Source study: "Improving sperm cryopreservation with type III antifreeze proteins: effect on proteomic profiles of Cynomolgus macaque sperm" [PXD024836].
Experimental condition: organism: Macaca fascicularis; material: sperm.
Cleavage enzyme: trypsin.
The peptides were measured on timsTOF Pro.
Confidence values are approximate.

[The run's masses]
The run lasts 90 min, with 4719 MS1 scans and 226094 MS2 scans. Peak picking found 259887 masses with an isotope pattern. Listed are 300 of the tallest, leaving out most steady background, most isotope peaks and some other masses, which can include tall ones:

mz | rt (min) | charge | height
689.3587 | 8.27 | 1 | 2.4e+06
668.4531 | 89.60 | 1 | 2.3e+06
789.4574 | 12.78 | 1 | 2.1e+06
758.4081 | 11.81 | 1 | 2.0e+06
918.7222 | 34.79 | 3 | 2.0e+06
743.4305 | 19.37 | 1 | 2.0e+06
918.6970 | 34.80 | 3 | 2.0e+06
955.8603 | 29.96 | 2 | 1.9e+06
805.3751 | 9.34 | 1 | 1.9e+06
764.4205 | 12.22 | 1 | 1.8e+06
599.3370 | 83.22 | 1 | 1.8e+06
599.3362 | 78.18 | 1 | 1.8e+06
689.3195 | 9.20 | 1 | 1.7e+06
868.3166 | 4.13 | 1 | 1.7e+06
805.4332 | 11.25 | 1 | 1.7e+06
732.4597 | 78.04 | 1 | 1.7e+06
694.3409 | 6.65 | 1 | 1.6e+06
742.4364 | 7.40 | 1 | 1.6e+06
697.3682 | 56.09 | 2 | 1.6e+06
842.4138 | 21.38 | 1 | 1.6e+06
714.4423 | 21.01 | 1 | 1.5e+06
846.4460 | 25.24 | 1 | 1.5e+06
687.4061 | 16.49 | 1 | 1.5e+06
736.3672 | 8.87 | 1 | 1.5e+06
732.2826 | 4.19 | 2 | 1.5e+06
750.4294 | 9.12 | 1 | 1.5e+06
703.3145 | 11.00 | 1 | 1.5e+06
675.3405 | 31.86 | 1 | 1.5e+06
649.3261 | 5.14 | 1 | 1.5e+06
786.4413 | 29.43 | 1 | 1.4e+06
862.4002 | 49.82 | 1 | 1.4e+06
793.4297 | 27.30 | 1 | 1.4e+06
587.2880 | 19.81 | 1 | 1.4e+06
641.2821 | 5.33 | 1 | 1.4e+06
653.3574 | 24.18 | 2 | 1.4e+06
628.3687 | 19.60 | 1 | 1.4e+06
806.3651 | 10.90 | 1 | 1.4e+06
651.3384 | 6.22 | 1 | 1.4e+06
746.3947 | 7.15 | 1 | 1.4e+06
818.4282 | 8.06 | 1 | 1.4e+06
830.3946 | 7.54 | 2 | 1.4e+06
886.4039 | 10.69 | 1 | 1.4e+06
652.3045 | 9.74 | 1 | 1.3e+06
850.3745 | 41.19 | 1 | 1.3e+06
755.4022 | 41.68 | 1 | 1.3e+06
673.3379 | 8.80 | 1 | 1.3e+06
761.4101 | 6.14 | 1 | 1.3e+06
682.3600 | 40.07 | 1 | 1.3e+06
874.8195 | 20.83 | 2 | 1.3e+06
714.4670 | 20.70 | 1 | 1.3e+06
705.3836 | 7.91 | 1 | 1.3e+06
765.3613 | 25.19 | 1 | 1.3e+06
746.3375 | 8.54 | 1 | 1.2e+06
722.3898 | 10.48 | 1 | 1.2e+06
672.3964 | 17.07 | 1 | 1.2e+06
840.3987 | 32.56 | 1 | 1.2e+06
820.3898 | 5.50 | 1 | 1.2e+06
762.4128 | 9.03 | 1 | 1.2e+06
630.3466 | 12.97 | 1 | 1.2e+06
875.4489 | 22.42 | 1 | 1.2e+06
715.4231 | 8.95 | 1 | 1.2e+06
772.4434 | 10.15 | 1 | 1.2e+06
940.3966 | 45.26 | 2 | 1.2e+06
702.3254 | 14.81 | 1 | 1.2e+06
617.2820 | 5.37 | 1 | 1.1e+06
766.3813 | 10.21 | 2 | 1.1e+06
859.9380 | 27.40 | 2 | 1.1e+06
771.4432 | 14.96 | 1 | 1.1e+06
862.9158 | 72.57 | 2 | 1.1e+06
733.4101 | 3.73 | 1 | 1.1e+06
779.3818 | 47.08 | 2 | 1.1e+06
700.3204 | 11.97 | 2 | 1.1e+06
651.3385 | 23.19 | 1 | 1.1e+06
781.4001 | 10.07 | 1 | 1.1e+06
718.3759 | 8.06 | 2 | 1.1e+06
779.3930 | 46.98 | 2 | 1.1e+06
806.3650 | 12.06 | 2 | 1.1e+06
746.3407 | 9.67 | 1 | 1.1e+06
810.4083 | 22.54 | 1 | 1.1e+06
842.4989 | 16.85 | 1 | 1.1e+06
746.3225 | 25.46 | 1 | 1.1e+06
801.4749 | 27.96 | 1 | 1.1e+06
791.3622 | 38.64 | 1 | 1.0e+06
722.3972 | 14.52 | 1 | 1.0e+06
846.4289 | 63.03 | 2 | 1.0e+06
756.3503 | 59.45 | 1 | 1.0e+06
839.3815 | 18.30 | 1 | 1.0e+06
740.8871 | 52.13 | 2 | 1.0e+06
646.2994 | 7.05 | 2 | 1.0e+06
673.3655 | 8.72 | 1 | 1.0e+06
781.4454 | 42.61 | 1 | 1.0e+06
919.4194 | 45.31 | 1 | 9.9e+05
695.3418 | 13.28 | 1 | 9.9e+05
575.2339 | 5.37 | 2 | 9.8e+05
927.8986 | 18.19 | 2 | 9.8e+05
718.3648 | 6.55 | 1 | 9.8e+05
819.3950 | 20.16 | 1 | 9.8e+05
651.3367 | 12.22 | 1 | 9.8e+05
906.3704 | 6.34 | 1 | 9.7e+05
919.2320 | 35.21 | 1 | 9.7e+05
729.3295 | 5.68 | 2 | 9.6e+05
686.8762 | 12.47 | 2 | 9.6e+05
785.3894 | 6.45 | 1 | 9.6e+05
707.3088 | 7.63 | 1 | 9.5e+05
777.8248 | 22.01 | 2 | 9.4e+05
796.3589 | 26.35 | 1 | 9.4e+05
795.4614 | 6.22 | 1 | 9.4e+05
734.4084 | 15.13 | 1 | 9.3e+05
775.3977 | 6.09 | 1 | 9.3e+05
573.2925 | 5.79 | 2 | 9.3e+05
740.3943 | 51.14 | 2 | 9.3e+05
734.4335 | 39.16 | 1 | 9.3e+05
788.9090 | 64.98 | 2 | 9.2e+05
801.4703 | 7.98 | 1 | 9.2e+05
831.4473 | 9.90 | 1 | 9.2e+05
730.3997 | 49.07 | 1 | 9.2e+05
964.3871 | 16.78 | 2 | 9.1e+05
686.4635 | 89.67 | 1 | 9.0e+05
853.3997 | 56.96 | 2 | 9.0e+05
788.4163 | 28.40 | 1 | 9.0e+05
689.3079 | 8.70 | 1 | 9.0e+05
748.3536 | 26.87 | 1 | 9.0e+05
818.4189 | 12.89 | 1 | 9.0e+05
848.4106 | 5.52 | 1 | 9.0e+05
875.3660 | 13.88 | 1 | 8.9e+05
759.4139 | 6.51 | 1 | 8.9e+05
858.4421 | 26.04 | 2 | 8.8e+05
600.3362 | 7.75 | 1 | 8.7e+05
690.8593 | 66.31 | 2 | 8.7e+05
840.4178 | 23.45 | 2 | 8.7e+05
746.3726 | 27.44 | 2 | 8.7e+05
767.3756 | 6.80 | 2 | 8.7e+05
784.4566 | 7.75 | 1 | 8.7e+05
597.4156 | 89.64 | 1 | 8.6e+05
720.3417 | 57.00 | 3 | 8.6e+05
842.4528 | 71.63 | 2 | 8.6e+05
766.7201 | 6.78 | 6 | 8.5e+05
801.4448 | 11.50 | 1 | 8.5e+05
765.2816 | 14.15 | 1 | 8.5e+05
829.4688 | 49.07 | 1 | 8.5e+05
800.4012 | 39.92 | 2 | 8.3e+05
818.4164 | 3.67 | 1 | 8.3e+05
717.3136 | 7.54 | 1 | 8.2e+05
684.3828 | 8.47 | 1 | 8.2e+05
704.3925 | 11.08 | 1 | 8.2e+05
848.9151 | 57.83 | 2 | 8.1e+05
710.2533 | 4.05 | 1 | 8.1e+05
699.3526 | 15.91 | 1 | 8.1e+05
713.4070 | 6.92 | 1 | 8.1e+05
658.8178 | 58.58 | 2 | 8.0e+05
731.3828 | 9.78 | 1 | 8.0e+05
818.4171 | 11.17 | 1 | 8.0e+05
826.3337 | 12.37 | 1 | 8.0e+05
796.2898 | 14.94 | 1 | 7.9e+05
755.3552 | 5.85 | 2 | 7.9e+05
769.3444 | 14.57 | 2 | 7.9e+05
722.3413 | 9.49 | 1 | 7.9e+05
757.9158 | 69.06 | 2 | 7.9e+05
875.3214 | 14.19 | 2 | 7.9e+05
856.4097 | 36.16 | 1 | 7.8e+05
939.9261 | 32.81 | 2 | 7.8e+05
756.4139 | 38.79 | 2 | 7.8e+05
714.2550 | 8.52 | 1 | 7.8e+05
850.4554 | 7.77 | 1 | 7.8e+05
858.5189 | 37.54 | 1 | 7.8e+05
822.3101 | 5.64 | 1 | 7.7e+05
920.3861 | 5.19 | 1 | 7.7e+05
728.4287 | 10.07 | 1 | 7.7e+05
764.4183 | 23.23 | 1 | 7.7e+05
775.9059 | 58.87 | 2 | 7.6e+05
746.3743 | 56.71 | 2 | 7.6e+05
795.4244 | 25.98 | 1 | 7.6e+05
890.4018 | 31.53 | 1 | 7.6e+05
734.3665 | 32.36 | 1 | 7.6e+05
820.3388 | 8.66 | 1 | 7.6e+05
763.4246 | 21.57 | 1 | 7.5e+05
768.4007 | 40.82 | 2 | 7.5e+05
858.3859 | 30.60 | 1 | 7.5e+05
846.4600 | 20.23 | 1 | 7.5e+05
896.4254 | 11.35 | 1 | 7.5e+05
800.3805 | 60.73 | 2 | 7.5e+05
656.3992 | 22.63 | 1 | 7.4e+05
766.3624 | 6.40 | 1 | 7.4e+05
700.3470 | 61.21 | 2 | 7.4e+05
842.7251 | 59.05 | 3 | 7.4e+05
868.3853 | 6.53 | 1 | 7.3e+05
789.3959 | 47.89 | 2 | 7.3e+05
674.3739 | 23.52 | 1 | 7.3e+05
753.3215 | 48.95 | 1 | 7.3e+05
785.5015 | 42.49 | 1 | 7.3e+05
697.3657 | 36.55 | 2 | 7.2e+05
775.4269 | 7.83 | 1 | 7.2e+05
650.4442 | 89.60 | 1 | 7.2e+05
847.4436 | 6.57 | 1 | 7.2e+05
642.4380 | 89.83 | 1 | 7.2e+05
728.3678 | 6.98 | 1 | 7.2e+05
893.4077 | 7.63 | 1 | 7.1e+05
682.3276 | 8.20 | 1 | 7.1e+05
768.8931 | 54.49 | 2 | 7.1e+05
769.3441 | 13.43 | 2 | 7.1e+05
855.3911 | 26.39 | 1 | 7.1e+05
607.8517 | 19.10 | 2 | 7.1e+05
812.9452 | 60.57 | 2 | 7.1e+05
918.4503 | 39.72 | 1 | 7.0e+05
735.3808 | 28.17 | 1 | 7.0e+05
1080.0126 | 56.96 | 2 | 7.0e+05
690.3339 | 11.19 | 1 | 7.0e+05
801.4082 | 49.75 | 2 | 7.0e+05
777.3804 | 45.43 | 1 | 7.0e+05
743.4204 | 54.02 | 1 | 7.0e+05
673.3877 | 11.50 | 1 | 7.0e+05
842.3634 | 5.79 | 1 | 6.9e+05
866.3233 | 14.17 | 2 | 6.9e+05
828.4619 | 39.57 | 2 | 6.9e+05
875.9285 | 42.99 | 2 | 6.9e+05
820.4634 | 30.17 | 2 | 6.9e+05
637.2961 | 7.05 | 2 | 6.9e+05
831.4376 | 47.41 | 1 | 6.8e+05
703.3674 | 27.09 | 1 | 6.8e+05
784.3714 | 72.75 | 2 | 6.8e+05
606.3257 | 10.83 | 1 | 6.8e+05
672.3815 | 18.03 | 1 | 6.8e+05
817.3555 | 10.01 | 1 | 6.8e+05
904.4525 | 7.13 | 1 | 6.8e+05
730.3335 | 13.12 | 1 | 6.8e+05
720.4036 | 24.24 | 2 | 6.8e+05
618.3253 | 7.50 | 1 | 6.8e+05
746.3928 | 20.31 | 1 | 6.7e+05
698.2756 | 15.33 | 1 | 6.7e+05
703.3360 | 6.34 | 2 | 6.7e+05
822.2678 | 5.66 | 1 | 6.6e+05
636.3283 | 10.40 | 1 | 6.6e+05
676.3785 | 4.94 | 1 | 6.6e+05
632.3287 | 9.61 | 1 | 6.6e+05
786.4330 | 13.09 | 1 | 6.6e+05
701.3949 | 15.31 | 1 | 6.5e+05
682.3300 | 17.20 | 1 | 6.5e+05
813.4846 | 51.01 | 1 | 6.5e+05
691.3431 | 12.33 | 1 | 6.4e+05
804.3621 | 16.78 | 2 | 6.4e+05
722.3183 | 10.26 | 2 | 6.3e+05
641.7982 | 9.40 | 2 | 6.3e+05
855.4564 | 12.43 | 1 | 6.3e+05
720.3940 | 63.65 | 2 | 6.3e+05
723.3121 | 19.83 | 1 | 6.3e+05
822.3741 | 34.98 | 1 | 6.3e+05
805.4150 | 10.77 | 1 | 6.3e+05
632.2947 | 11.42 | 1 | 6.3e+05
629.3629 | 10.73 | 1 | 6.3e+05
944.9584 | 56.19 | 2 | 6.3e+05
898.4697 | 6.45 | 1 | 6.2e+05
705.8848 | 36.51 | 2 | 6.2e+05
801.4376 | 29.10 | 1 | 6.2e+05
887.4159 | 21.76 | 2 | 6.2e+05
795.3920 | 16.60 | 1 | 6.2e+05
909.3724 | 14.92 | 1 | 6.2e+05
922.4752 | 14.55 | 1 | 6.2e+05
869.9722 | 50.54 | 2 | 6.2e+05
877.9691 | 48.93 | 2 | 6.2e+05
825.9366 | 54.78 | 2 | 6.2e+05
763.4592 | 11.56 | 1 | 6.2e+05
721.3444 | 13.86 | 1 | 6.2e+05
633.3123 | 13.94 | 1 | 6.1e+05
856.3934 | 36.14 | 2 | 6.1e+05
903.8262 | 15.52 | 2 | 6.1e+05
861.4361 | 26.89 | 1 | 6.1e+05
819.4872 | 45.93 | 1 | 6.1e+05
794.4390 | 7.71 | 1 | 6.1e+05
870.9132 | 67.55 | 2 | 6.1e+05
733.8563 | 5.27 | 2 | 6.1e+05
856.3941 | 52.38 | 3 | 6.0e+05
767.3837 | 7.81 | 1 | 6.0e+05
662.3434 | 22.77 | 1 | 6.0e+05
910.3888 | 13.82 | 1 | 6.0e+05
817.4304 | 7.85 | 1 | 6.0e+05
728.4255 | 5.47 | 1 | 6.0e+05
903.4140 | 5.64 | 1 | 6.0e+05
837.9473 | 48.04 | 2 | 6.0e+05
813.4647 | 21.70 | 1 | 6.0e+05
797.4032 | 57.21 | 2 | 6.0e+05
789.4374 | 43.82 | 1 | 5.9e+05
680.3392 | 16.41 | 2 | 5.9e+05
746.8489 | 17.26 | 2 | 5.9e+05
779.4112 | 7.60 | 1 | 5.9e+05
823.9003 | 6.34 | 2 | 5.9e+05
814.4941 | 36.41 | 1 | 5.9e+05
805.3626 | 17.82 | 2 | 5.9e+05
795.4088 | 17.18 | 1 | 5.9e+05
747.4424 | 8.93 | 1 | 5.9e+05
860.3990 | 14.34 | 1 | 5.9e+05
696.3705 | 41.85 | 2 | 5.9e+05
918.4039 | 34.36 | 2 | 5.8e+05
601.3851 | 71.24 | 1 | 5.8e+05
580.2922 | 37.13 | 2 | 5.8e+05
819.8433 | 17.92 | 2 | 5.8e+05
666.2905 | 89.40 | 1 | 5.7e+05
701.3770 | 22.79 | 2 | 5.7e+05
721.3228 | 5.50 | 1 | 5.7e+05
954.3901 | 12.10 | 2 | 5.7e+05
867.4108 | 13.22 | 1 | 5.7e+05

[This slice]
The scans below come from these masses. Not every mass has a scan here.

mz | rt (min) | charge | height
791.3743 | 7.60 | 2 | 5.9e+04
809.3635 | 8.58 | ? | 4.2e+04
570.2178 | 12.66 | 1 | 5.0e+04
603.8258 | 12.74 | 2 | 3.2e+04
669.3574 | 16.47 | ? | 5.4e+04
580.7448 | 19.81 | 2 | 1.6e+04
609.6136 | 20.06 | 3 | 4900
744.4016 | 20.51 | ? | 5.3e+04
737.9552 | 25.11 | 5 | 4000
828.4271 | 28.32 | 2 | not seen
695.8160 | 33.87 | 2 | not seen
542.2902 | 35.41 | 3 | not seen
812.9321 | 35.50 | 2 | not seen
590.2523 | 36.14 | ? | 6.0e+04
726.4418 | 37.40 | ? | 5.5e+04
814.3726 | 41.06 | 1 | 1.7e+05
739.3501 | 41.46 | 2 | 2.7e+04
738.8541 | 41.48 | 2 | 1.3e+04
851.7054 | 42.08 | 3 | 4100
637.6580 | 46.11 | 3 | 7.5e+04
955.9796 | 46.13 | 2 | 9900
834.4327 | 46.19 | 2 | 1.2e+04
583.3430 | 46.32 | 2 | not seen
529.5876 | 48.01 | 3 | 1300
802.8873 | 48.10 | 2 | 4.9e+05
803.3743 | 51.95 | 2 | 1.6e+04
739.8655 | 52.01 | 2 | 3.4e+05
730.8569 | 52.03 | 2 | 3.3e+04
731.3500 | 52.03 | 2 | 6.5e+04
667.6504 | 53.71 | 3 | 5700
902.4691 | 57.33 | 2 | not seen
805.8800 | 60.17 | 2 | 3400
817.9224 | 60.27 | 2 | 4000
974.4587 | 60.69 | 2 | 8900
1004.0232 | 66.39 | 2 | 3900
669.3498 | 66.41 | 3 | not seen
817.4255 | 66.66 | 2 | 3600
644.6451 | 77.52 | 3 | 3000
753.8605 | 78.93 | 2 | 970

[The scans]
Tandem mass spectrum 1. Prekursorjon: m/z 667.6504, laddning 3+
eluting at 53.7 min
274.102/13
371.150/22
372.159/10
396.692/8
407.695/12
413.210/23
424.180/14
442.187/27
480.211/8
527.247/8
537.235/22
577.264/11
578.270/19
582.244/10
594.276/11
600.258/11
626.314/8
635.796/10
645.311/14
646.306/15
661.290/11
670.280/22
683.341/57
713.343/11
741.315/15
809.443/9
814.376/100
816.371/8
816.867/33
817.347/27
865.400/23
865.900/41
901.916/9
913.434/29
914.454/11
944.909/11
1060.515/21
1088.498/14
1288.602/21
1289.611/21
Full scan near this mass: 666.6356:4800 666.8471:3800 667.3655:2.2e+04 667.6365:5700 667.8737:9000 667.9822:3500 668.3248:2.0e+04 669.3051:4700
Candidate: ISAPSADAPMFVMGVNHEK
Reliability: firm, 99%
Could also be: none close
Peak annotations:
  274.102 int. SAD
  371.150 int. PSAD
  407.695 y_7²⁺
  413.210 y_3
  442.187 int. PSADA
  527.247 y_4
  577.264 y_16³⁺
  626.314 y_5
  635.796 y_11-H2O²⁺
  683.341 y_6
  713.343 b_8
  814.376 y_7
  816.867 y_15²⁺
  865.400 y_16²⁺
  865.900 y_16²⁺ 13C
  913.434 y_8
  1060.515 y_9
  1088.498 b_11
  1288.602 y_11
  1289.611 y_11 13C

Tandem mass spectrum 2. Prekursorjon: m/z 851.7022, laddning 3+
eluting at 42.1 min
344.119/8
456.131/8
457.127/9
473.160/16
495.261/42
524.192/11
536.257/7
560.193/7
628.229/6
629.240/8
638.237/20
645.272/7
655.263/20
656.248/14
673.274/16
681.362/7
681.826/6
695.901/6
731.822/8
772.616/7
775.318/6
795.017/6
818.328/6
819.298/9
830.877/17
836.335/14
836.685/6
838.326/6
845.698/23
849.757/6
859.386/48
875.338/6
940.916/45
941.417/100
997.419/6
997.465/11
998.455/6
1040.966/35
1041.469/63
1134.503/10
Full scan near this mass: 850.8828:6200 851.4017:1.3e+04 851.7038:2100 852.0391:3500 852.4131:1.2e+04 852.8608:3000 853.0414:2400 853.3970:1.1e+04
Candidate: GDNGESIYGPTFEDENFSVPHNK
Reliability: good, 90%
Could also be: none close
Peak annotations:
  344.119 b_4
  456.131 b_5-NH3
  473.160 b_5
  495.261 y_4
  536.257 y_9²⁺
  560.193 b_6
  655.263 b_7-H2O
  656.248 b_7-NH3
  673.274 b_7
  681.362 y_6
  731.822 y_12²⁺
  818.328 b_8-H2O
  819.298 b_8-NH3
  830.877 y_14²⁺
  836.335 b_8
  845.698 parent-H2O³⁺
  859.386 y_15²⁺
  875.338 b_9-H2O
  940.916 y_16²⁺
  941.417 y_16²⁺ 13C
  997.465 y_17²⁺
  1040.966 y_18²⁺
  1041.469 y_18²⁺ 13C

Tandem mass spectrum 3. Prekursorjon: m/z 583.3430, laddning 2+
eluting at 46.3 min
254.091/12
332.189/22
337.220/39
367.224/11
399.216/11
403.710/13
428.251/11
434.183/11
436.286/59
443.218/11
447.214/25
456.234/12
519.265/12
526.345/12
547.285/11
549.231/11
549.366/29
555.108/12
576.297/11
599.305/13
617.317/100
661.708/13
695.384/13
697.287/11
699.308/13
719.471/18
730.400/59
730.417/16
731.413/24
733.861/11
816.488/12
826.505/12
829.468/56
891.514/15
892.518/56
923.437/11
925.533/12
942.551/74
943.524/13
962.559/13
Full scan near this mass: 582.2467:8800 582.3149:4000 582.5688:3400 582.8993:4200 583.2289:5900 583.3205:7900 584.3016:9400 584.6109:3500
Candidate: no peptide assigned

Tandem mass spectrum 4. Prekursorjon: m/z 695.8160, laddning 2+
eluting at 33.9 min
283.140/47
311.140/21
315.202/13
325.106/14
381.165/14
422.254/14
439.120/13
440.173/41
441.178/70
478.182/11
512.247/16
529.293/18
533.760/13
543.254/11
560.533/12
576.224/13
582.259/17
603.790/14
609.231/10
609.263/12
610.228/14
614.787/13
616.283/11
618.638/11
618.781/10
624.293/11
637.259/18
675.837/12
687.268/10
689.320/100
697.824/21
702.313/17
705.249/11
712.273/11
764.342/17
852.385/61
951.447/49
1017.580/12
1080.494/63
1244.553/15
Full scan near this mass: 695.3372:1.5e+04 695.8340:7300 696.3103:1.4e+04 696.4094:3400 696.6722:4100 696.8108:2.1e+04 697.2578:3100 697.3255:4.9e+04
Candidate: FYEVYC[+57.0215]DVAPK
Reliability: firm, 99%
Could also be: none close
Peak annotations:
  283.140 a_2
  311.140 b_2
  315.202 y_3
  440.173 b_3
  529.293 y_5
  689.320 y_6
  702.313 b_5
  852.385 y_7
  951.447 y_8
  1080.494 y_9
  1244.553 b_10

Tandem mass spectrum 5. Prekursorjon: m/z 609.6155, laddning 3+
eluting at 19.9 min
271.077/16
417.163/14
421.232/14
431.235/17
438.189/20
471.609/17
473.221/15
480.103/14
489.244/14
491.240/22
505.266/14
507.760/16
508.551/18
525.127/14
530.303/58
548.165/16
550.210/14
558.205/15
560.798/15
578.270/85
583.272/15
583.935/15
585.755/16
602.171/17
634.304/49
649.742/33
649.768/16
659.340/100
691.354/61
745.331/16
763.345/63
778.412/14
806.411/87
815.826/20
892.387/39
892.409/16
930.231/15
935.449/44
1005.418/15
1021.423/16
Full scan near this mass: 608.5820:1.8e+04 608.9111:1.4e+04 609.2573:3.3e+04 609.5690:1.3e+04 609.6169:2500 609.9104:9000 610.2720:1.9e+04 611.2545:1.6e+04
Candidate: HT[-18.0106]PLVEFEEEESDKR
Reliability: fair, 80%
Could also be: something else [speculative, 20%]
Peak annotations:
  431.235 b_4
  438.189 y_7-NH3²⁺
  505.266 y_4
  530.303 b_5
  634.304 y_5
  659.340 b_6
  745.331 y_6-H2O
  763.345 y_6
  778.412 a_7
  806.411 b_7
  892.387 y_7
  935.449 b_8
  1021.423 y_8

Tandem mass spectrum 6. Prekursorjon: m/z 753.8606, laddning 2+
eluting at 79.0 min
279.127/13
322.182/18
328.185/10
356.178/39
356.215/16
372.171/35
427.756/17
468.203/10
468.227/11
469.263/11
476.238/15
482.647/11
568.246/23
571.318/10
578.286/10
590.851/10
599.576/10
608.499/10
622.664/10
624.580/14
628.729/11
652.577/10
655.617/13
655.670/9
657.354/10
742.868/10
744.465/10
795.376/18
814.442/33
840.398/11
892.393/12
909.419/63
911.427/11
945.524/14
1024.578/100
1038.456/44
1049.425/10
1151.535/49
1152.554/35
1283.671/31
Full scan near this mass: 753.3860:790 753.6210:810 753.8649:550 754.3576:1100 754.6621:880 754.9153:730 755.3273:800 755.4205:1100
Candidate: [+27.9949]-VDIIENQVMDFR
Reliability: fair, 80%
Could also be: something else [speculative, 20%]
Peak annotations:
  322.182 y_2
  328.185 a_3
  356.178 b_3
  356.215 int. IIE
  469.263 b_4
  568.246 y_4
  795.376 y_6
  840.398 b_7
  892.393 y_7-NH3
  909.419 y_7
  1038.456 y_8
  1151.535 y_9

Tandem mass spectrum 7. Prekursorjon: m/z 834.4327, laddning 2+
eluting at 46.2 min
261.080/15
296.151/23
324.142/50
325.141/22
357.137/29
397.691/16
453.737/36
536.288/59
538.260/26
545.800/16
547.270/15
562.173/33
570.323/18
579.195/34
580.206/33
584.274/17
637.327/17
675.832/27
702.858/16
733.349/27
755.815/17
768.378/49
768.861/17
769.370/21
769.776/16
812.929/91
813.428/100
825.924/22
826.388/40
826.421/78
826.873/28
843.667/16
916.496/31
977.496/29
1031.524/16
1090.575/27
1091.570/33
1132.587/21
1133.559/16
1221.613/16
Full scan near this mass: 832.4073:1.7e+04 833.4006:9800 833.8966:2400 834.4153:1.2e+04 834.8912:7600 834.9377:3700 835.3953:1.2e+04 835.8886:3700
Candidate: HWLVTDIEGADLKK[+43.0058]
Reliability: speculative, 20%
Could also be: HWLVTDIEGADLK[+43.0058]K [speculative, 15%]; something else [fair, 65%]
Peak annotations for the first candidate:
  296.151 a_2
  324.142 b_2
  536.288 b_4
  637.327 b_5
  675.832 b_12²⁺
  825.924 parent-NH3²⁺
  916.496 y_8
  1031.524 y_9
  1132.587 y_10

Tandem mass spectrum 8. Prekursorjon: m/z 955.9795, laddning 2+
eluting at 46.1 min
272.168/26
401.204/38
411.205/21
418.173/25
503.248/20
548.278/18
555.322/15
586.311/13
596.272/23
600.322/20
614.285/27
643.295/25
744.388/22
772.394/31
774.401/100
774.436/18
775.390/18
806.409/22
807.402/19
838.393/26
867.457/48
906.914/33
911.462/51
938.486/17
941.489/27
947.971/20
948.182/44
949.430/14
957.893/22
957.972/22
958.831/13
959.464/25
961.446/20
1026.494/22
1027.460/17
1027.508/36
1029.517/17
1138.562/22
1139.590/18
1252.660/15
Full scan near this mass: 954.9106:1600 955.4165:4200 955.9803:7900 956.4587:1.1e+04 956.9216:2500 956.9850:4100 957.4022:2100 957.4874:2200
Candidate: IWGSSQLIDHPYLEPR
Reliability: good, 90%
Could also be: none close
Peak annotations:
  272.168 y_2
  401.204 y_3
  503.248 int. PYLE
  772.394 b_7
  774.401 y_6
  806.409 y_14²⁺
  867.457 b_8-H2O
  911.462 y_7
  1026.494 y_8
  1139.590 y_9
  1252.660 y_10

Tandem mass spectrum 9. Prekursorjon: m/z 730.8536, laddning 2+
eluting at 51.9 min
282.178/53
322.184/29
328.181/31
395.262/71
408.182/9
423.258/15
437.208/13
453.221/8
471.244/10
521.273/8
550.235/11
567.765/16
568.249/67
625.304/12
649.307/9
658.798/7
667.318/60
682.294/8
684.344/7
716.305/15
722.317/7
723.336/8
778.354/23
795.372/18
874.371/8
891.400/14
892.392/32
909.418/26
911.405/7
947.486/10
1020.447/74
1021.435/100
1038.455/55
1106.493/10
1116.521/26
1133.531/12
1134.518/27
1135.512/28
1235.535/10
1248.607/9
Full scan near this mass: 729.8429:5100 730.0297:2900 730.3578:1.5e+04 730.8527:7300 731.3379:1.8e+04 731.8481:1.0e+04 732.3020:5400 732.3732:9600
Candidate: VD[-18.0106]IIENQVMDFR
Reliability: speculative, 30%
Could also be: VDIIE[-18.0106]NQVMDFR [speculative, 10%]; something else [tentative, 60%]
Peak annotations for the first candidate:
  282.178 a_3
  322.184 y_2
  395.262 a_4
  423.258 b_4
  437.208 y_3
  550.235 y_4-H2O
  567.765 y_9-NH3²⁺
  568.249 y_4
  649.307 b_6-NH3
  667.318 y_5
  778.354 y_6-NH3
  795.372 y_6
  891.400 y_7-H2O
  892.392 y_7-NH3
  909.418 y_7
  1020.447 y_8-H2O
  1021.435 y_8-NH3
  1038.455 y_8
  1133.531 y_9-H2O
  1134.518 y_9-NH3
  1135.512 y_9-NH3 13C

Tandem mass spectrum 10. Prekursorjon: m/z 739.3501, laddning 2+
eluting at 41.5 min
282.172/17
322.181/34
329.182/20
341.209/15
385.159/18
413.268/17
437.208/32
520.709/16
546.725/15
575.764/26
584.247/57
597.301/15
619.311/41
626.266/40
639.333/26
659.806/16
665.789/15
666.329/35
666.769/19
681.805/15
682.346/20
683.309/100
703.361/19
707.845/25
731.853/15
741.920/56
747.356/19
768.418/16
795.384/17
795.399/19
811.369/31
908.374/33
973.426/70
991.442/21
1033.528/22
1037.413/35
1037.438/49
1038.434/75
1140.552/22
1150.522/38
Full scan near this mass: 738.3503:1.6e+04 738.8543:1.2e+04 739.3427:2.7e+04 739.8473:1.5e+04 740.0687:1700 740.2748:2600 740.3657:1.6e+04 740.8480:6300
Candidate: VDIIEN[-17.0265]QVM[+15.9949]DFR
Reliability: fair, 70%
Could also be: something else [speculative, 30%]
Peak annotations:
  322.181 y_2
  437.208 y_3
  575.764 y_9²⁺
  584.247 y_4
  683.309 y_5
  795.384 b_7
  811.369 y_6
  908.374 y_7
  973.426 y_8-CH4SO
  1037.438 y_8
  1150.522 y_9

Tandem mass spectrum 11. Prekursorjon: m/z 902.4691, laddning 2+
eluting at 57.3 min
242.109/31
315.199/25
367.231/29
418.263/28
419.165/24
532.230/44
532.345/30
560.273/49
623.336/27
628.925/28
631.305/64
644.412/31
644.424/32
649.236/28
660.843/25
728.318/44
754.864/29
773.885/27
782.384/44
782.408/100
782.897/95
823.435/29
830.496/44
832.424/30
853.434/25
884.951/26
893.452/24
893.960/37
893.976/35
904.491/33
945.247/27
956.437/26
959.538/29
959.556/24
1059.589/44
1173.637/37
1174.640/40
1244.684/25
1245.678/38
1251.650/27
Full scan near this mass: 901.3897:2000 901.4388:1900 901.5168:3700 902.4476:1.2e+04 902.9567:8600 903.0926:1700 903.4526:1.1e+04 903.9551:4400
Candidate: VMDTLANTQGELLSIAK
Reliability: good, 85%
Could also be: something else [speculative, 15%]
Peak annotations:
  418.263 y_4
  560.273 b_5
  631.305 b_6
  644.424 y_6
  728.318 b_7-NH3
  830.496 y_8
  893.452 parent-H2O²⁺
  893.960 parent-NH3²⁺
  956.437 b_9-H2O
  1059.589 y_10
  1173.637 y_11
  1174.640 y_11 13C
  1244.684 y_12
  1245.678 y_12 13C

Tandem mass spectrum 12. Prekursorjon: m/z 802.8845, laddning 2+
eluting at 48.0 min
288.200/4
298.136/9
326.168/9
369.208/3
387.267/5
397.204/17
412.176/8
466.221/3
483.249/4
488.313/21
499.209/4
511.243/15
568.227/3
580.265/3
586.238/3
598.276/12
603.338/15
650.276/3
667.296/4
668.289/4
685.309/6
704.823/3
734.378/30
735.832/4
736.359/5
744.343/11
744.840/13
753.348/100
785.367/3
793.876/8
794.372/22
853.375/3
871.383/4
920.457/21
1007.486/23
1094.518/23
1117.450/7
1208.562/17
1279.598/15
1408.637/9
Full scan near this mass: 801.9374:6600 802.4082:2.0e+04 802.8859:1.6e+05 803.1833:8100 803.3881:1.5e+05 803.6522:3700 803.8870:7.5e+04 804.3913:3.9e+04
Candidate: VPEANSSWMDTVIR
Reliability: firm, 99%
Could also be: none close
Peak annotations:
  288.200 y_2
  298.136 int. PEA
  326.168 b_3
  369.208 a_4
  387.267 y_3
  397.204 b_4
  412.176 int. PEAN
  483.249 a_5
  488.313 y_4
  499.209 int. PEANS
  511.243 b_5
  580.265 b_6-H2O
  586.238 int. PEANSS
  598.276 b_6
  603.338 y_5
  667.296 b_7-H2O
  685.309 b_7
  704.823 y_12²⁺
  734.378 y_6
  744.343 y_13-H2O²⁺
  744.840 y_13-NH3²⁺
  753.348 y_13²⁺
  793.876 parent-H2O²⁺
  794.372 parent-NH3²⁺
  853.375 b_8-H2O
  871.383 b_8
  920.457 y_7
  1007.486 y_8
  1094.518 y_9
  1117.450 b_10
  1208.562 y_10
  1279.598 y_11
  1408.637 y_12

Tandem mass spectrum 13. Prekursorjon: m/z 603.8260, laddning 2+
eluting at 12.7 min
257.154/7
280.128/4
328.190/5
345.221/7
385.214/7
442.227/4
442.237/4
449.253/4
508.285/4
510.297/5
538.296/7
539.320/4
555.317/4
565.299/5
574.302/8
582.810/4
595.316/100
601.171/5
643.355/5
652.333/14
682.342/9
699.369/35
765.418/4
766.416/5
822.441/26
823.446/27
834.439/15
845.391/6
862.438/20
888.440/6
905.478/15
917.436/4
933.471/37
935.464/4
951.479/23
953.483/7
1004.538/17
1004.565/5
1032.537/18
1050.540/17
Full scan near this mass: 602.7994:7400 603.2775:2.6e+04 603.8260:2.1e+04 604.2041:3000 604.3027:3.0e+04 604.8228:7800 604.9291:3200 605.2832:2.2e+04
Candidate: RVEGLSGYAVR
Reliability: firm, 99%
Could also be: none close
Peak annotations:
  257.154 y_2-NH3
  328.190 y_3-NH3
  345.221 y_3
  385.214 b_3
  442.237 b_4
  508.285 y_4
  538.296 b_5-NH3
  555.317 b_5
  565.299 y_5
  595.316 parent-NH3²⁺
  652.333 y_6
  682.342 b_7-NH3
  699.369 b_7
  765.418 y_7
  822.441 y_8
  823.446 y_8 13C
  834.439 a_8
  845.391 b_8-NH3
  862.438 b_8
  905.478 a_9
  933.471 b_9
  951.479 y_9
  1004.538 a_10
  1032.537 b_10
  1050.540 y_10

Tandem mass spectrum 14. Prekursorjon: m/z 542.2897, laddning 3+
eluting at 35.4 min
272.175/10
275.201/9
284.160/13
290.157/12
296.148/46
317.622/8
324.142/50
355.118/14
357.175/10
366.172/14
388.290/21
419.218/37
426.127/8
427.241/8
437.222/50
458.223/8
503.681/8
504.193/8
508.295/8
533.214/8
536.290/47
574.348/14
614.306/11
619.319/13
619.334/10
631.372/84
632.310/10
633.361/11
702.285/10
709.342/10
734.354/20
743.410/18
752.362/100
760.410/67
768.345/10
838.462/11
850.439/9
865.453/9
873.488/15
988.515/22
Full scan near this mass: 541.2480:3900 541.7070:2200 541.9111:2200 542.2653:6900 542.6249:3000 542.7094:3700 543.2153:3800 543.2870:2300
Candidate: HWLVTDIEGADLKK
Reliability: firm, 99%
Could also be: none close
Peak annotations:
  275.201 y_2
  296.148 a_2
  324.142 b_2
  357.175 int. GADL
  388.290 y_3
  419.218 b_3-H2O
  437.222 b_3
  508.295 a_4
  536.290 b_4
  574.348 y_5
  619.334 b_5-H2O
  631.372 y_6
  734.354 b_6-H2O
  752.362 b_6
  760.410 y_7
  865.453 b_7
  873.488 y_8
  988.515 y_9

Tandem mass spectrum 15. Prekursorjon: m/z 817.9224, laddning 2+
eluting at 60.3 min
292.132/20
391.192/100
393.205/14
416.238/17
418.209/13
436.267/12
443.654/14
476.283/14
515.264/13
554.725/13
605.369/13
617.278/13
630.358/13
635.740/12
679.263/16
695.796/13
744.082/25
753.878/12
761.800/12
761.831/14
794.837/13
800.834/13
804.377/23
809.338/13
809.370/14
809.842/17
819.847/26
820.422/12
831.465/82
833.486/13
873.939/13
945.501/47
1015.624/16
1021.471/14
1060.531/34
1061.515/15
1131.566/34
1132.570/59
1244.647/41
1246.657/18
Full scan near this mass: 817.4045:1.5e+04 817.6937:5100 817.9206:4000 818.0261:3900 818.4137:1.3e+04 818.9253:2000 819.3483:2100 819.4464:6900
Candidate: YQVIADNPEGLLFR
Reliability: firm, 99%
Could also be: none close
Peak annotations:
  391.192 b_3
  416.238 y_7²⁺
  605.369 y_5
  804.377 b_7
  831.465 y_7
  945.501 y_8
  1060.531 y_9
  1131.566 y_10
  1244.647 y_11

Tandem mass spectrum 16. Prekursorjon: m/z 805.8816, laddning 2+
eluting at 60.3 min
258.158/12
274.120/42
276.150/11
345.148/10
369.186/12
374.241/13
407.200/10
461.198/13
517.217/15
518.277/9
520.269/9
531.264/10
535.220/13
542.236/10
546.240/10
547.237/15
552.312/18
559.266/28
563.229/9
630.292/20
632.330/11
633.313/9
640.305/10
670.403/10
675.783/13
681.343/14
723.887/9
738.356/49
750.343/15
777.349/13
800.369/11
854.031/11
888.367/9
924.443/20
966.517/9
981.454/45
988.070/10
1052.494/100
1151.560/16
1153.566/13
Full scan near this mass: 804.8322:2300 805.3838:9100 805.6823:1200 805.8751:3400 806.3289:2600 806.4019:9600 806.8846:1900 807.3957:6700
Candidate: IC[+57.0215]WVAGWGYIEEK
Reliability: firm, 99%
Could also be: none close
Peak annotations:
  274.120 b_2
  276.150 y_2
  517.217 int. C[+57.0215]WVA
  518.277 y_4
  559.266 b_4
  630.292 b_5
  681.343 y_5
  738.356 y_6
  924.443 y_7
  981.454 y_8
  1052.494 y_9
  1151.560 y_10

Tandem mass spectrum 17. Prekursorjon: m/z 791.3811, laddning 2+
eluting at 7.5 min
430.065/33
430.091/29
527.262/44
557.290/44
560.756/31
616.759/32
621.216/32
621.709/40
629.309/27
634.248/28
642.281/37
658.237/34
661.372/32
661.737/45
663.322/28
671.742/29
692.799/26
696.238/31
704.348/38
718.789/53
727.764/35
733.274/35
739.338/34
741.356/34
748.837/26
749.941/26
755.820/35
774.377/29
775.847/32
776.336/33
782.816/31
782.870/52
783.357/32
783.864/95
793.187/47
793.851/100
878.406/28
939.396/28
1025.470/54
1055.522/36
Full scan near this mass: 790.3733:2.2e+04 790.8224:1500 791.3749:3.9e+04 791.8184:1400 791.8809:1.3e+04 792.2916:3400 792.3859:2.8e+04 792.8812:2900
Candidate: KEALDFHVDHQSR
Reliability: tentative, 50%
Could also be: something else [tentative, 50%]
Peak annotations:
  527.262 y_4
  557.290 b_5
  642.281 y_5
  704.348 b_6
  741.356 y_6
  782.870 parent-NH3²⁺
  878.406 y_7
  1025.470 y_8
  1055.522 b_9

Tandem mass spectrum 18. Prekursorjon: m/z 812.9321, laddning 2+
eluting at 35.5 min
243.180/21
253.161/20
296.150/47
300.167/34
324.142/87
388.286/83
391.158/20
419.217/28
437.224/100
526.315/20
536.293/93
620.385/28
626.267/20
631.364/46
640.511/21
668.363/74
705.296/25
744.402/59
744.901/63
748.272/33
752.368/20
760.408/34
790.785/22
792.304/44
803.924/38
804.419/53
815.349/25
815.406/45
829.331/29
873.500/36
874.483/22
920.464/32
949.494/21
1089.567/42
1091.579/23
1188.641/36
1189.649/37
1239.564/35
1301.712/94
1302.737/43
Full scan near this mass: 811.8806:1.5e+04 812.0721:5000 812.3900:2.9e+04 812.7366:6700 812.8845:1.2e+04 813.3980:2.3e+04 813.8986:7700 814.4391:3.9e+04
Same neutral mass as scan 14, at another charge and at about the same time. Shared peaks include that scan's b_2, b_3, b_4, b_6, y_3, y_6, y_7 and y_8.
Candidate: HWLVTDIEGADLKK
Reliability: firm, 99%
Could also be: none close
Peak annotations:
  296.150 a_2
  300.167 int. WL
  324.142 b_2
  388.286 y_3
  419.217 b_3-H2O
  437.224 b_3
  536.293 b_4
  631.364 y_6
  744.402 y_13²⁺
  744.901 y_13²⁺ 13C
  752.368 b_6
  760.408 y_7
  803.924 parent-H2O²⁺
  804.419 parent-NH3²⁺
  873.500 y_8
  1089.567 y_10
  1188.641 y_11
  1189.649 y_11 13C
  1301.712 y_12

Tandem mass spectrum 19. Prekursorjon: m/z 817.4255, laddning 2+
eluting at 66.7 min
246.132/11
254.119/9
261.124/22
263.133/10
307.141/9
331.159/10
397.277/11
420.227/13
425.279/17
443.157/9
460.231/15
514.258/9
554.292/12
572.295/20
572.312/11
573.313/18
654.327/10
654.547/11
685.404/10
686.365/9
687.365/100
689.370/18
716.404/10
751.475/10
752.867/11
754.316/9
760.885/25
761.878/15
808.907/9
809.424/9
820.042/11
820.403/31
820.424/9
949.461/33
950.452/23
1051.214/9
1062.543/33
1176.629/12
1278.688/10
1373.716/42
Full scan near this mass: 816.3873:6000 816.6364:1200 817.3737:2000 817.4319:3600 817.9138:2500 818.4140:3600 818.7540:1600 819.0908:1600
Candidate: IM[+15.9949]PTLLEGLTELC[+57.0215]K
Reliability: firm, 99%
Could also be: none close
Peak annotations:
  261.124 b_2
  307.141 y_2
  420.227 y_3
  554.292 b_5-H2O
  572.312 b_5
  685.404 b_6
  687.365 y_12²⁺
  760.885 y_13²⁺
  808.907 parent-NH3²⁺
  820.424 y_7
  949.461 y_8
  1062.543 y_9
  1373.716 y_12

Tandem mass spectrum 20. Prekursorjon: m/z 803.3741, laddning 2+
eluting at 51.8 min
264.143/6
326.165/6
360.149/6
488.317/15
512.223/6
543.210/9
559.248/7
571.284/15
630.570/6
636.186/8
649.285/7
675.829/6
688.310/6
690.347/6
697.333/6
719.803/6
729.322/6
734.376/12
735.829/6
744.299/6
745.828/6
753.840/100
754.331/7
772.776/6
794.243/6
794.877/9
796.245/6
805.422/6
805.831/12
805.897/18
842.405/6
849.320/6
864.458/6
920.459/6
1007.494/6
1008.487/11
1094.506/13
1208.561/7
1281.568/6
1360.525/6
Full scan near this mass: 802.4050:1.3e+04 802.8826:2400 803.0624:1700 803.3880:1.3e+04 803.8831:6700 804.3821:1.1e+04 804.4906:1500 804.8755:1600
Relative to scan 12, this peptide measures about 0.98 Da heavier. The peaks in common include scan 12's b_3, y_4, y_6, y_7, y_8 and y_9. Moved by the same mass, divided by the ion's charge: that scan's b_5 to 512.223, y_13²⁺ to 753.840.
Candidate: VPEAN[+0.9840]SSWMDTVIR
Reliability: tentative, 60%
Could also be: something else [tentative, 40%]
Peak annotations:
  326.165 b_3
  488.317 y_4
  512.223 b_5
  734.376 y_6
  753.840 y_13²⁺
  794.877 parent-NH3²⁺
  920.459 y_7
  1007.494 y_8
  1094.506 y_9

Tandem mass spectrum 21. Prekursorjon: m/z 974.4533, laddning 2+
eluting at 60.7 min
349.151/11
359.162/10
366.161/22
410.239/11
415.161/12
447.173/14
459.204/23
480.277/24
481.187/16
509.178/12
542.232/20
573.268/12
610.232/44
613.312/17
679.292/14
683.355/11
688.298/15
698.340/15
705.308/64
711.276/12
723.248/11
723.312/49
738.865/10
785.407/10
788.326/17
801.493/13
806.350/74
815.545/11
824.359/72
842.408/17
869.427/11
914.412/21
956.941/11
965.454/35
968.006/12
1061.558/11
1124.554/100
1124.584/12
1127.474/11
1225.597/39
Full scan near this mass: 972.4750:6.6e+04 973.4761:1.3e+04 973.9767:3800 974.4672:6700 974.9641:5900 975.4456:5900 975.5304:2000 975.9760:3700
Candidate: TYTDELTPIESAM[+15.9949]SVFK
Reliability: firm, 99%
Could also be: none close
Peak annotations:
  366.161 b_3
  459.204 int. TDEL
  480.277 y_4
  481.187 b_4
  610.232 b_5
  613.312 y_11²⁺
  698.340 y_6
  705.308 b_6-H2O
  723.312 b_6
  806.350 b_7-H2O
  824.359 b_7
  842.408 y_15²⁺
  914.412 y_8
  965.454 parent-H2O²⁺
  1124.554 y_10
  1225.597 y_11

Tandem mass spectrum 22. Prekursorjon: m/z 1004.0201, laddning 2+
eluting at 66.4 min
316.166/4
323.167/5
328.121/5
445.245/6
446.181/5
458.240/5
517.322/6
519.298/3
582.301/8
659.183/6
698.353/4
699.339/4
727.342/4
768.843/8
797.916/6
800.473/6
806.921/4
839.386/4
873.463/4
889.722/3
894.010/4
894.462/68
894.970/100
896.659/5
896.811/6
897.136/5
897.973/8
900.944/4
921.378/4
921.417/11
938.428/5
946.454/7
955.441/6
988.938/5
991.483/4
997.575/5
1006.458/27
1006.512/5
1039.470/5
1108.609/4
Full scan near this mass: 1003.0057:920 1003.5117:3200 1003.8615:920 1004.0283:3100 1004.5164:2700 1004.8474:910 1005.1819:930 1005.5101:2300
Candidate: AFPPPSTPPWELLQ[+0.9840]AQAR
Reliability: tentative, 40%
Could also be: AFPPPSTPPWELLQAQAR selected as M+1 [speculative, 15%]; AFPPPSTPPWELLQAQ[+0.9840]AR [speculative, 10%]; something else [speculative, 35%]
Peak annotations for the first candidate:
  316.166 b_3
  698.353 b_7
  797.916 y_14²⁺
  894.970 y_16²⁺

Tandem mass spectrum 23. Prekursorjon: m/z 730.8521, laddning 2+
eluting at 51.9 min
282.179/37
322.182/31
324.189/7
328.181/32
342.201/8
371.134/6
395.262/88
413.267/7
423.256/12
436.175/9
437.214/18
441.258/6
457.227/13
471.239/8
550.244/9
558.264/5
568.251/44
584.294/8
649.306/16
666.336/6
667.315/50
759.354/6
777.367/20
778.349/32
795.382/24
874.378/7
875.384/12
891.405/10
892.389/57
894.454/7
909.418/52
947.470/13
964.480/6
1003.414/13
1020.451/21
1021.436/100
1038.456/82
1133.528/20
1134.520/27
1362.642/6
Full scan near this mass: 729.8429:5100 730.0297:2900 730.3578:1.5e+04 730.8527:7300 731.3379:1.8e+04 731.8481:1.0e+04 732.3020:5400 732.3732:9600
Candidate: VDIIE[-18.0106]NQVMDFR
Reliability: tentative, 40%
Could also be: something else [tentative, 60%]
Peak annotations:
  322.182 y_2
  328.181 b_3
  342.201 int. DII
  423.256 b_4-H2O
  437.214 y_3
  441.258 b_4
  550.244 y_4-H2O
  558.264 y_9-H2O²⁺
  568.251 y_4
  649.306 y_5-H2O
  666.336 b_6
  667.315 y_5
  777.367 b_7-NH3
  778.349 y_6-NH3
  795.382 y_6
  891.405 y_7-H2O
  892.389 y_7-NH3
  909.418 y_7
  1003.414 y_8-NH3
  1020.451 y_8
  1133.528 y_9

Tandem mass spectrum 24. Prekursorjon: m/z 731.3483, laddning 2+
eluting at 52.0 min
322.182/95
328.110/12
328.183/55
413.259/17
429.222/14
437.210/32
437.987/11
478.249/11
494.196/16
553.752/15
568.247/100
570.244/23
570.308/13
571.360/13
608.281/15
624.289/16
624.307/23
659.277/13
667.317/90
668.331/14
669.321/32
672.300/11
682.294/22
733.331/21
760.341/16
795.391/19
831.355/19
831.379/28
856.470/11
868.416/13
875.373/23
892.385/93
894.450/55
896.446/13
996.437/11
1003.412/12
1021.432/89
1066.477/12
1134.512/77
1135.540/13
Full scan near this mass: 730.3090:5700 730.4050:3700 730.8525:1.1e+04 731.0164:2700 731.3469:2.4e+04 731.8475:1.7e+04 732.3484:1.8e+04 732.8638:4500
Candidate: VDIIEN[-17.0265]QVMDFR
Reliability: tentative, 40%
Could also be: VDIIENQ[-17.0265]VMDFR [speculative, 35%]; something else [speculative, 25%]
Peak annotations for the first candidate:
  322.182 y_2
  328.183 b_3
  437.210 y_3
  568.247 y_4
  570.308 b_5
  624.307 y_10²⁺
  667.317 b_6
  795.391 b_7
  875.373 y_7-NH3
  892.385 y_7
  894.450 b_8
  1003.412 y_8-H2O
  1021.432 y_8
  1134.512 y_9

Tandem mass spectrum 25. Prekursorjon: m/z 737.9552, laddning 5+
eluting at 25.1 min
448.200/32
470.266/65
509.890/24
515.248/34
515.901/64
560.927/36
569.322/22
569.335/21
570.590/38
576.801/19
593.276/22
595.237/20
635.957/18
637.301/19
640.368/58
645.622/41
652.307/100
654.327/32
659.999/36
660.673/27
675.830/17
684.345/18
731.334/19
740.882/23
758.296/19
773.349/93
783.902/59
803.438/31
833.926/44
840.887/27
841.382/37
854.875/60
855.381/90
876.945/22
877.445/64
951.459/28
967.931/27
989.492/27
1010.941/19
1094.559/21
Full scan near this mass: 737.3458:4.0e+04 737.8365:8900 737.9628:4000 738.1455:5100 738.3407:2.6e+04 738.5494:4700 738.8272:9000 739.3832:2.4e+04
Candidate: RSEAAHPTTPHSASDYPQSVSLQSGPGHYAVPTPR
Reliability: good, 90%
Could also be: none close
Peak annotations:
  470.266 y_4
  515.248 b_5
  515.901 b_15³⁺
  569.335 y_5
  593.276 b_11²⁺
  595.237 int. PHSASD
  640.368 y_6
  652.307 b_6
  659.999 y_19³⁺
  731.334 b_7-H2O
  773.349 b_15²⁺
  783.902 y_15²⁺
  803.438 y_7
  854.875 b_16²⁺
  855.381 b_16²⁺ 13C
  876.945 y_17²⁺
  951.459 b_9
  989.492 y_19²⁺
  1010.941 b_19²⁺
  1094.559 y_10

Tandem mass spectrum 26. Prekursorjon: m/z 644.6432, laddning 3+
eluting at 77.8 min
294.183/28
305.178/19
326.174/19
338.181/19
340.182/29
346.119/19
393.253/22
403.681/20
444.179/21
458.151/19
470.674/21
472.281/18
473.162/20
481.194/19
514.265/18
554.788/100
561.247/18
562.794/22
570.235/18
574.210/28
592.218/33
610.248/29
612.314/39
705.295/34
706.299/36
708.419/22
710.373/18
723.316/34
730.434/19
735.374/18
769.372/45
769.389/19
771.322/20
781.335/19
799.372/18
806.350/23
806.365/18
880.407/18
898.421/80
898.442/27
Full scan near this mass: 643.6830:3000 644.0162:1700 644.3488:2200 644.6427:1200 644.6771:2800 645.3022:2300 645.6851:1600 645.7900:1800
Against scan 21, this peptide measures about 15.98 Da lighter. The peaks in common include scan 21's b_4 and b_6. Shifted by that mass: that scan's y_8 to 898.442.
Candidate: TYTDELTPIESAMSVFK
Reliability: good, 90%
Could also be: none close
Peak annotations:
  294.183 y_2
  393.253 y_3
  481.194 b_4
  554.788 y_10²⁺
  592.218 b_5-H2O
  705.295 b_6-H2O
  723.316 b_6
  769.389 y_7
  806.350 b_7-H2O
  880.407 y_8-H2O
  898.442 y_8

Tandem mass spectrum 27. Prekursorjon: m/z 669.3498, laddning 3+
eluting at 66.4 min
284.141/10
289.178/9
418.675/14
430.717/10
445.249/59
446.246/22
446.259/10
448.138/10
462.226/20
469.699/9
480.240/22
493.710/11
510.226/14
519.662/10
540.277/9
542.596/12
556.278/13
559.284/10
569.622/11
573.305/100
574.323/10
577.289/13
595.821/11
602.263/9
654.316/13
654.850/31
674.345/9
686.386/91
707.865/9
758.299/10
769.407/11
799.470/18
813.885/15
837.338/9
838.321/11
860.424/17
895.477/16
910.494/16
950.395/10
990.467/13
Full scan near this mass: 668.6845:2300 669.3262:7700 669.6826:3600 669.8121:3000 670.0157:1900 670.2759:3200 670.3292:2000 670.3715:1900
Candidate: AFPPPSTPPWELLQAQAR
Reliability: good, 90%
Could also be: none close
Peak annotations:
  445.249 y_4
  480.240 int. PPPST
  510.226 int. PPWE
  556.278 y_5-NH3
  573.305 y_5
  577.289 int. PPPSTP
  654.850 y_11²⁺
  686.386 y_6
  799.470 y_7
  910.494 y_8-H2O

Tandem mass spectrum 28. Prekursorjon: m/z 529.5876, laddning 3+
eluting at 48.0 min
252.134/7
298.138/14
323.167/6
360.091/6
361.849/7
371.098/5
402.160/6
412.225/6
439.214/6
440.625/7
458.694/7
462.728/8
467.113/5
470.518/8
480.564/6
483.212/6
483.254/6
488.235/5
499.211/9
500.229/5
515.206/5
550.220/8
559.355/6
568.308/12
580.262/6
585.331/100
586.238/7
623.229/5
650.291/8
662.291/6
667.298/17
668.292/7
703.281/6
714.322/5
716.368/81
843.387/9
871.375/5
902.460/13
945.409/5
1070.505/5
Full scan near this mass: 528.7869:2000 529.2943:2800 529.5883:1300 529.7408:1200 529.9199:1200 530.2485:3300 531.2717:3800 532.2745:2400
Candidate: VPEANSSWMDT[-18.0106]VIR
Reliability: speculative, 25%
Could also be: VPEANSSWMD[-18.0106]TVIR [speculative, 15%]; something else [tentative, 60%]
Peak annotations for the first candidate:
  298.138 int. PEA
  402.160 int. EANS
  499.211 int. PEANS
  568.308 y_5-NH3
  580.262 b_6-H2O
  585.331 y_5
  667.298 b_7-H2O
  668.292 b_7-NH3
  716.368 y_6
  902.460 y_7

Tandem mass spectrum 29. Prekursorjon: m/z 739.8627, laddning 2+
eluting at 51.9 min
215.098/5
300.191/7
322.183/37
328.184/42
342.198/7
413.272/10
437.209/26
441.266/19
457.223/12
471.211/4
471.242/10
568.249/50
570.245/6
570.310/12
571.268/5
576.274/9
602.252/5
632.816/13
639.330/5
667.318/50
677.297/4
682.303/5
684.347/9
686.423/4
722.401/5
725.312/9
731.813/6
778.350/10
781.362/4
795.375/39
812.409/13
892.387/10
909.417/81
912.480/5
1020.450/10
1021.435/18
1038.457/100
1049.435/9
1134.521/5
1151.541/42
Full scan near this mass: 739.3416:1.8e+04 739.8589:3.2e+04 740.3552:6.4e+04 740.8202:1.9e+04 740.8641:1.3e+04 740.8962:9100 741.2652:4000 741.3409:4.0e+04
Candidate: VDIIENQVMDFR
Reliability: firm, 99%
Could also be: none close
Peak annotations:
  215.098 b_2
  300.191 a_3
  322.183 y_2
  328.184 b_3
  342.198 int. DII
  413.272 a_4
  437.209 y_3
  441.266 b_4
  471.242 int. DIIE
  568.249 y_4
  570.310 b_5
  576.274 y_9²⁺
  632.816 y_10²⁺
  667.318 y_5
  684.347 b_6
  778.350 y_6-NH3
  795.375 y_6
  812.409 b_7
  892.387 y_7-NH3
  909.417 y_7
  1020.450 y_8-H2O
  1021.435 y_8-NH3
  1038.457 y_8
  1134.521 y_9-NH3
  1151.541 y_9

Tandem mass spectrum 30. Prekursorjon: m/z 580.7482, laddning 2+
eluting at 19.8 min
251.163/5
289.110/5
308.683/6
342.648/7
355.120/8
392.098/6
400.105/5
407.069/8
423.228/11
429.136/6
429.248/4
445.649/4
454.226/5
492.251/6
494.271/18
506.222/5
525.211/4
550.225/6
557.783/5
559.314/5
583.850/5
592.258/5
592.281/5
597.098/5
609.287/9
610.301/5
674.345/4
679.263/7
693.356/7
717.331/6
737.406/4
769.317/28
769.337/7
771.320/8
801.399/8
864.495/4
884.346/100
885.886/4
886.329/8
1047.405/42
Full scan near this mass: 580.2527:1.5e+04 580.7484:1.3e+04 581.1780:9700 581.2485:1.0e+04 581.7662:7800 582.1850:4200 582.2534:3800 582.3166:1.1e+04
Candidate: IYDC[+57.0215]DAFTR
Reliability: firm, 99%
Could also be: none close
Peak annotations:
  423.228 y_3
  494.271 y_4
  592.281 y_5-NH3
  609.287 y_5
  769.337 y_6
  884.346 y_7
  1047.405 y_8

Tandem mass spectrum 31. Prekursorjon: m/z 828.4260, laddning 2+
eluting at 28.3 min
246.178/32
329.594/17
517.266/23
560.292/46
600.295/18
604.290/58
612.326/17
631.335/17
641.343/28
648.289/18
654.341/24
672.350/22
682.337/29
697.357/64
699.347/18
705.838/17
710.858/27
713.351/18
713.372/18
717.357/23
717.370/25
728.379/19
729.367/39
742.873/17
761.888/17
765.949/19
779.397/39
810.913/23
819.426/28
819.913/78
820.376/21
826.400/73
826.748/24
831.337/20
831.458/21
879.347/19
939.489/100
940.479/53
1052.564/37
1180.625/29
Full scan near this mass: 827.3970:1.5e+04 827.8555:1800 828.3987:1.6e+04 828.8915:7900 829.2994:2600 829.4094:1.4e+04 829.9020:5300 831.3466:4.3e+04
Candidate: VTSSTQILEHQDAVK
Reliability: firm, 99%
Could also be: none close
Peak annotations:
  246.178 y_2
  560.292 y_5
  604.290 b_6
  641.343 y_11²⁺
  697.357 y_6
  705.838 b_13²⁺
  717.370 b_7
  728.379 y_13²⁺
  819.426 parent-H2O²⁺
  819.913 parent-NH3²⁺
  826.400 y_7
  939.489 y_8
  1052.564 y_9
  1180.625 y_10

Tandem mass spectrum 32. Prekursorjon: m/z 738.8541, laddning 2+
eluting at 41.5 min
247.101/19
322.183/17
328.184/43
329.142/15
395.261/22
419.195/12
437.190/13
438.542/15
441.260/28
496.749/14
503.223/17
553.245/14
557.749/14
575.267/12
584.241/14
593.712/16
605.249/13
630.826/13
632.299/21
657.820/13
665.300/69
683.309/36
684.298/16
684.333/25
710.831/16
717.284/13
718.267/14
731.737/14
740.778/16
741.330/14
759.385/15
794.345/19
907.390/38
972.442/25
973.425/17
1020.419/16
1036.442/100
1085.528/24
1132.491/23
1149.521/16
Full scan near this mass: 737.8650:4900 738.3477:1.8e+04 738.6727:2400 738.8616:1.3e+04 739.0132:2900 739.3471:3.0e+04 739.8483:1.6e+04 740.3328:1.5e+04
Candidate: not identified

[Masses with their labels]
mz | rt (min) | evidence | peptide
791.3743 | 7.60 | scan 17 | KEALDFHVDHQSR (uncertain)
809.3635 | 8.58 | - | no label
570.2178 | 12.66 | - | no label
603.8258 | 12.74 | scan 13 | RVEGLSGYAVR
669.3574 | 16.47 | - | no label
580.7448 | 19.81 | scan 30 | IYDC[+57.0215]DAFTR
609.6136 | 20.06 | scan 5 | HT[-18.0106]PLVEFEEEESDKR (uncertain)
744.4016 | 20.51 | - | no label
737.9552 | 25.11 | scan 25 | RSEAAHPTTPHSASDYPQSVSLQSGPGHYAVPTPR
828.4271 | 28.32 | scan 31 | VTSSTQILEHQDAVK
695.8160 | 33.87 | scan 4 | FYEVYC[+57.0215]DVAPK
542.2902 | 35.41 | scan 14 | HWLVTDIEGADLKK
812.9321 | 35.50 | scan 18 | HWLVTDIEGADLKK
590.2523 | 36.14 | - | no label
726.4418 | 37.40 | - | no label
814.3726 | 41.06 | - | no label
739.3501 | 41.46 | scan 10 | VDIIEN[-17.0265]QVM[+15.9949]DFR (uncertain)
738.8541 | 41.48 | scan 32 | no label
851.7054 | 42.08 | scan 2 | GDNGESIYGPTFEDENFSVPHNK
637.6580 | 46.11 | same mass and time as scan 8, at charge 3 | IWGSSQLIDHPYLEPR
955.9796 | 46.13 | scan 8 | IWGSSQLIDHPYLEPR
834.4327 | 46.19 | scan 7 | HWLVTDIEGADLKK[+43.0058] (only a guess)
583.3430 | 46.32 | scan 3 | no label
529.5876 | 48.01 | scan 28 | VPEANSSWMDT[-18.0106]VIR (only a guess)
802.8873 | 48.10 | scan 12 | VPEANSSWMDTVIR
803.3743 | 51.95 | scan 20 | VPEAN[+0.9840]SSWMDTVIR (uncertain)
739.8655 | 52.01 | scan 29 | VDIIENQVMDFR
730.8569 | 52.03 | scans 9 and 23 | VDIIE[-18.0106]NQVMDFR (only a guess)
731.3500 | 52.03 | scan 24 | VDIIEN[-17.0265]QVMDFR (only a guess)
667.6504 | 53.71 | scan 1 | ISAPSADAPMFVMGVNHEK
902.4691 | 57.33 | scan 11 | VMDTLANTQGELLSIAK
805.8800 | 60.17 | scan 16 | IC[+57.0215]WVAGWGYIEEK
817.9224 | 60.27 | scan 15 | YQVIADNPEGLLFR
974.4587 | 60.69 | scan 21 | TYTDELTPIESAM[+15.9949]SVFK
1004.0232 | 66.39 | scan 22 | AFPPPSTPPWELLQ[+0.9840]AQAR (only a guess)
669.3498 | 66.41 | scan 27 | AFPPPSTPPWELLQAQAR
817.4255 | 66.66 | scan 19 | IM[+15.9949]PTLLEGLTELC[+57.0215]K
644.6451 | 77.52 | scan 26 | TYTDELTPIESAMSVFK
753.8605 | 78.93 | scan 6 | [+27.9949]-VDIIENQVMDFR (uncertain)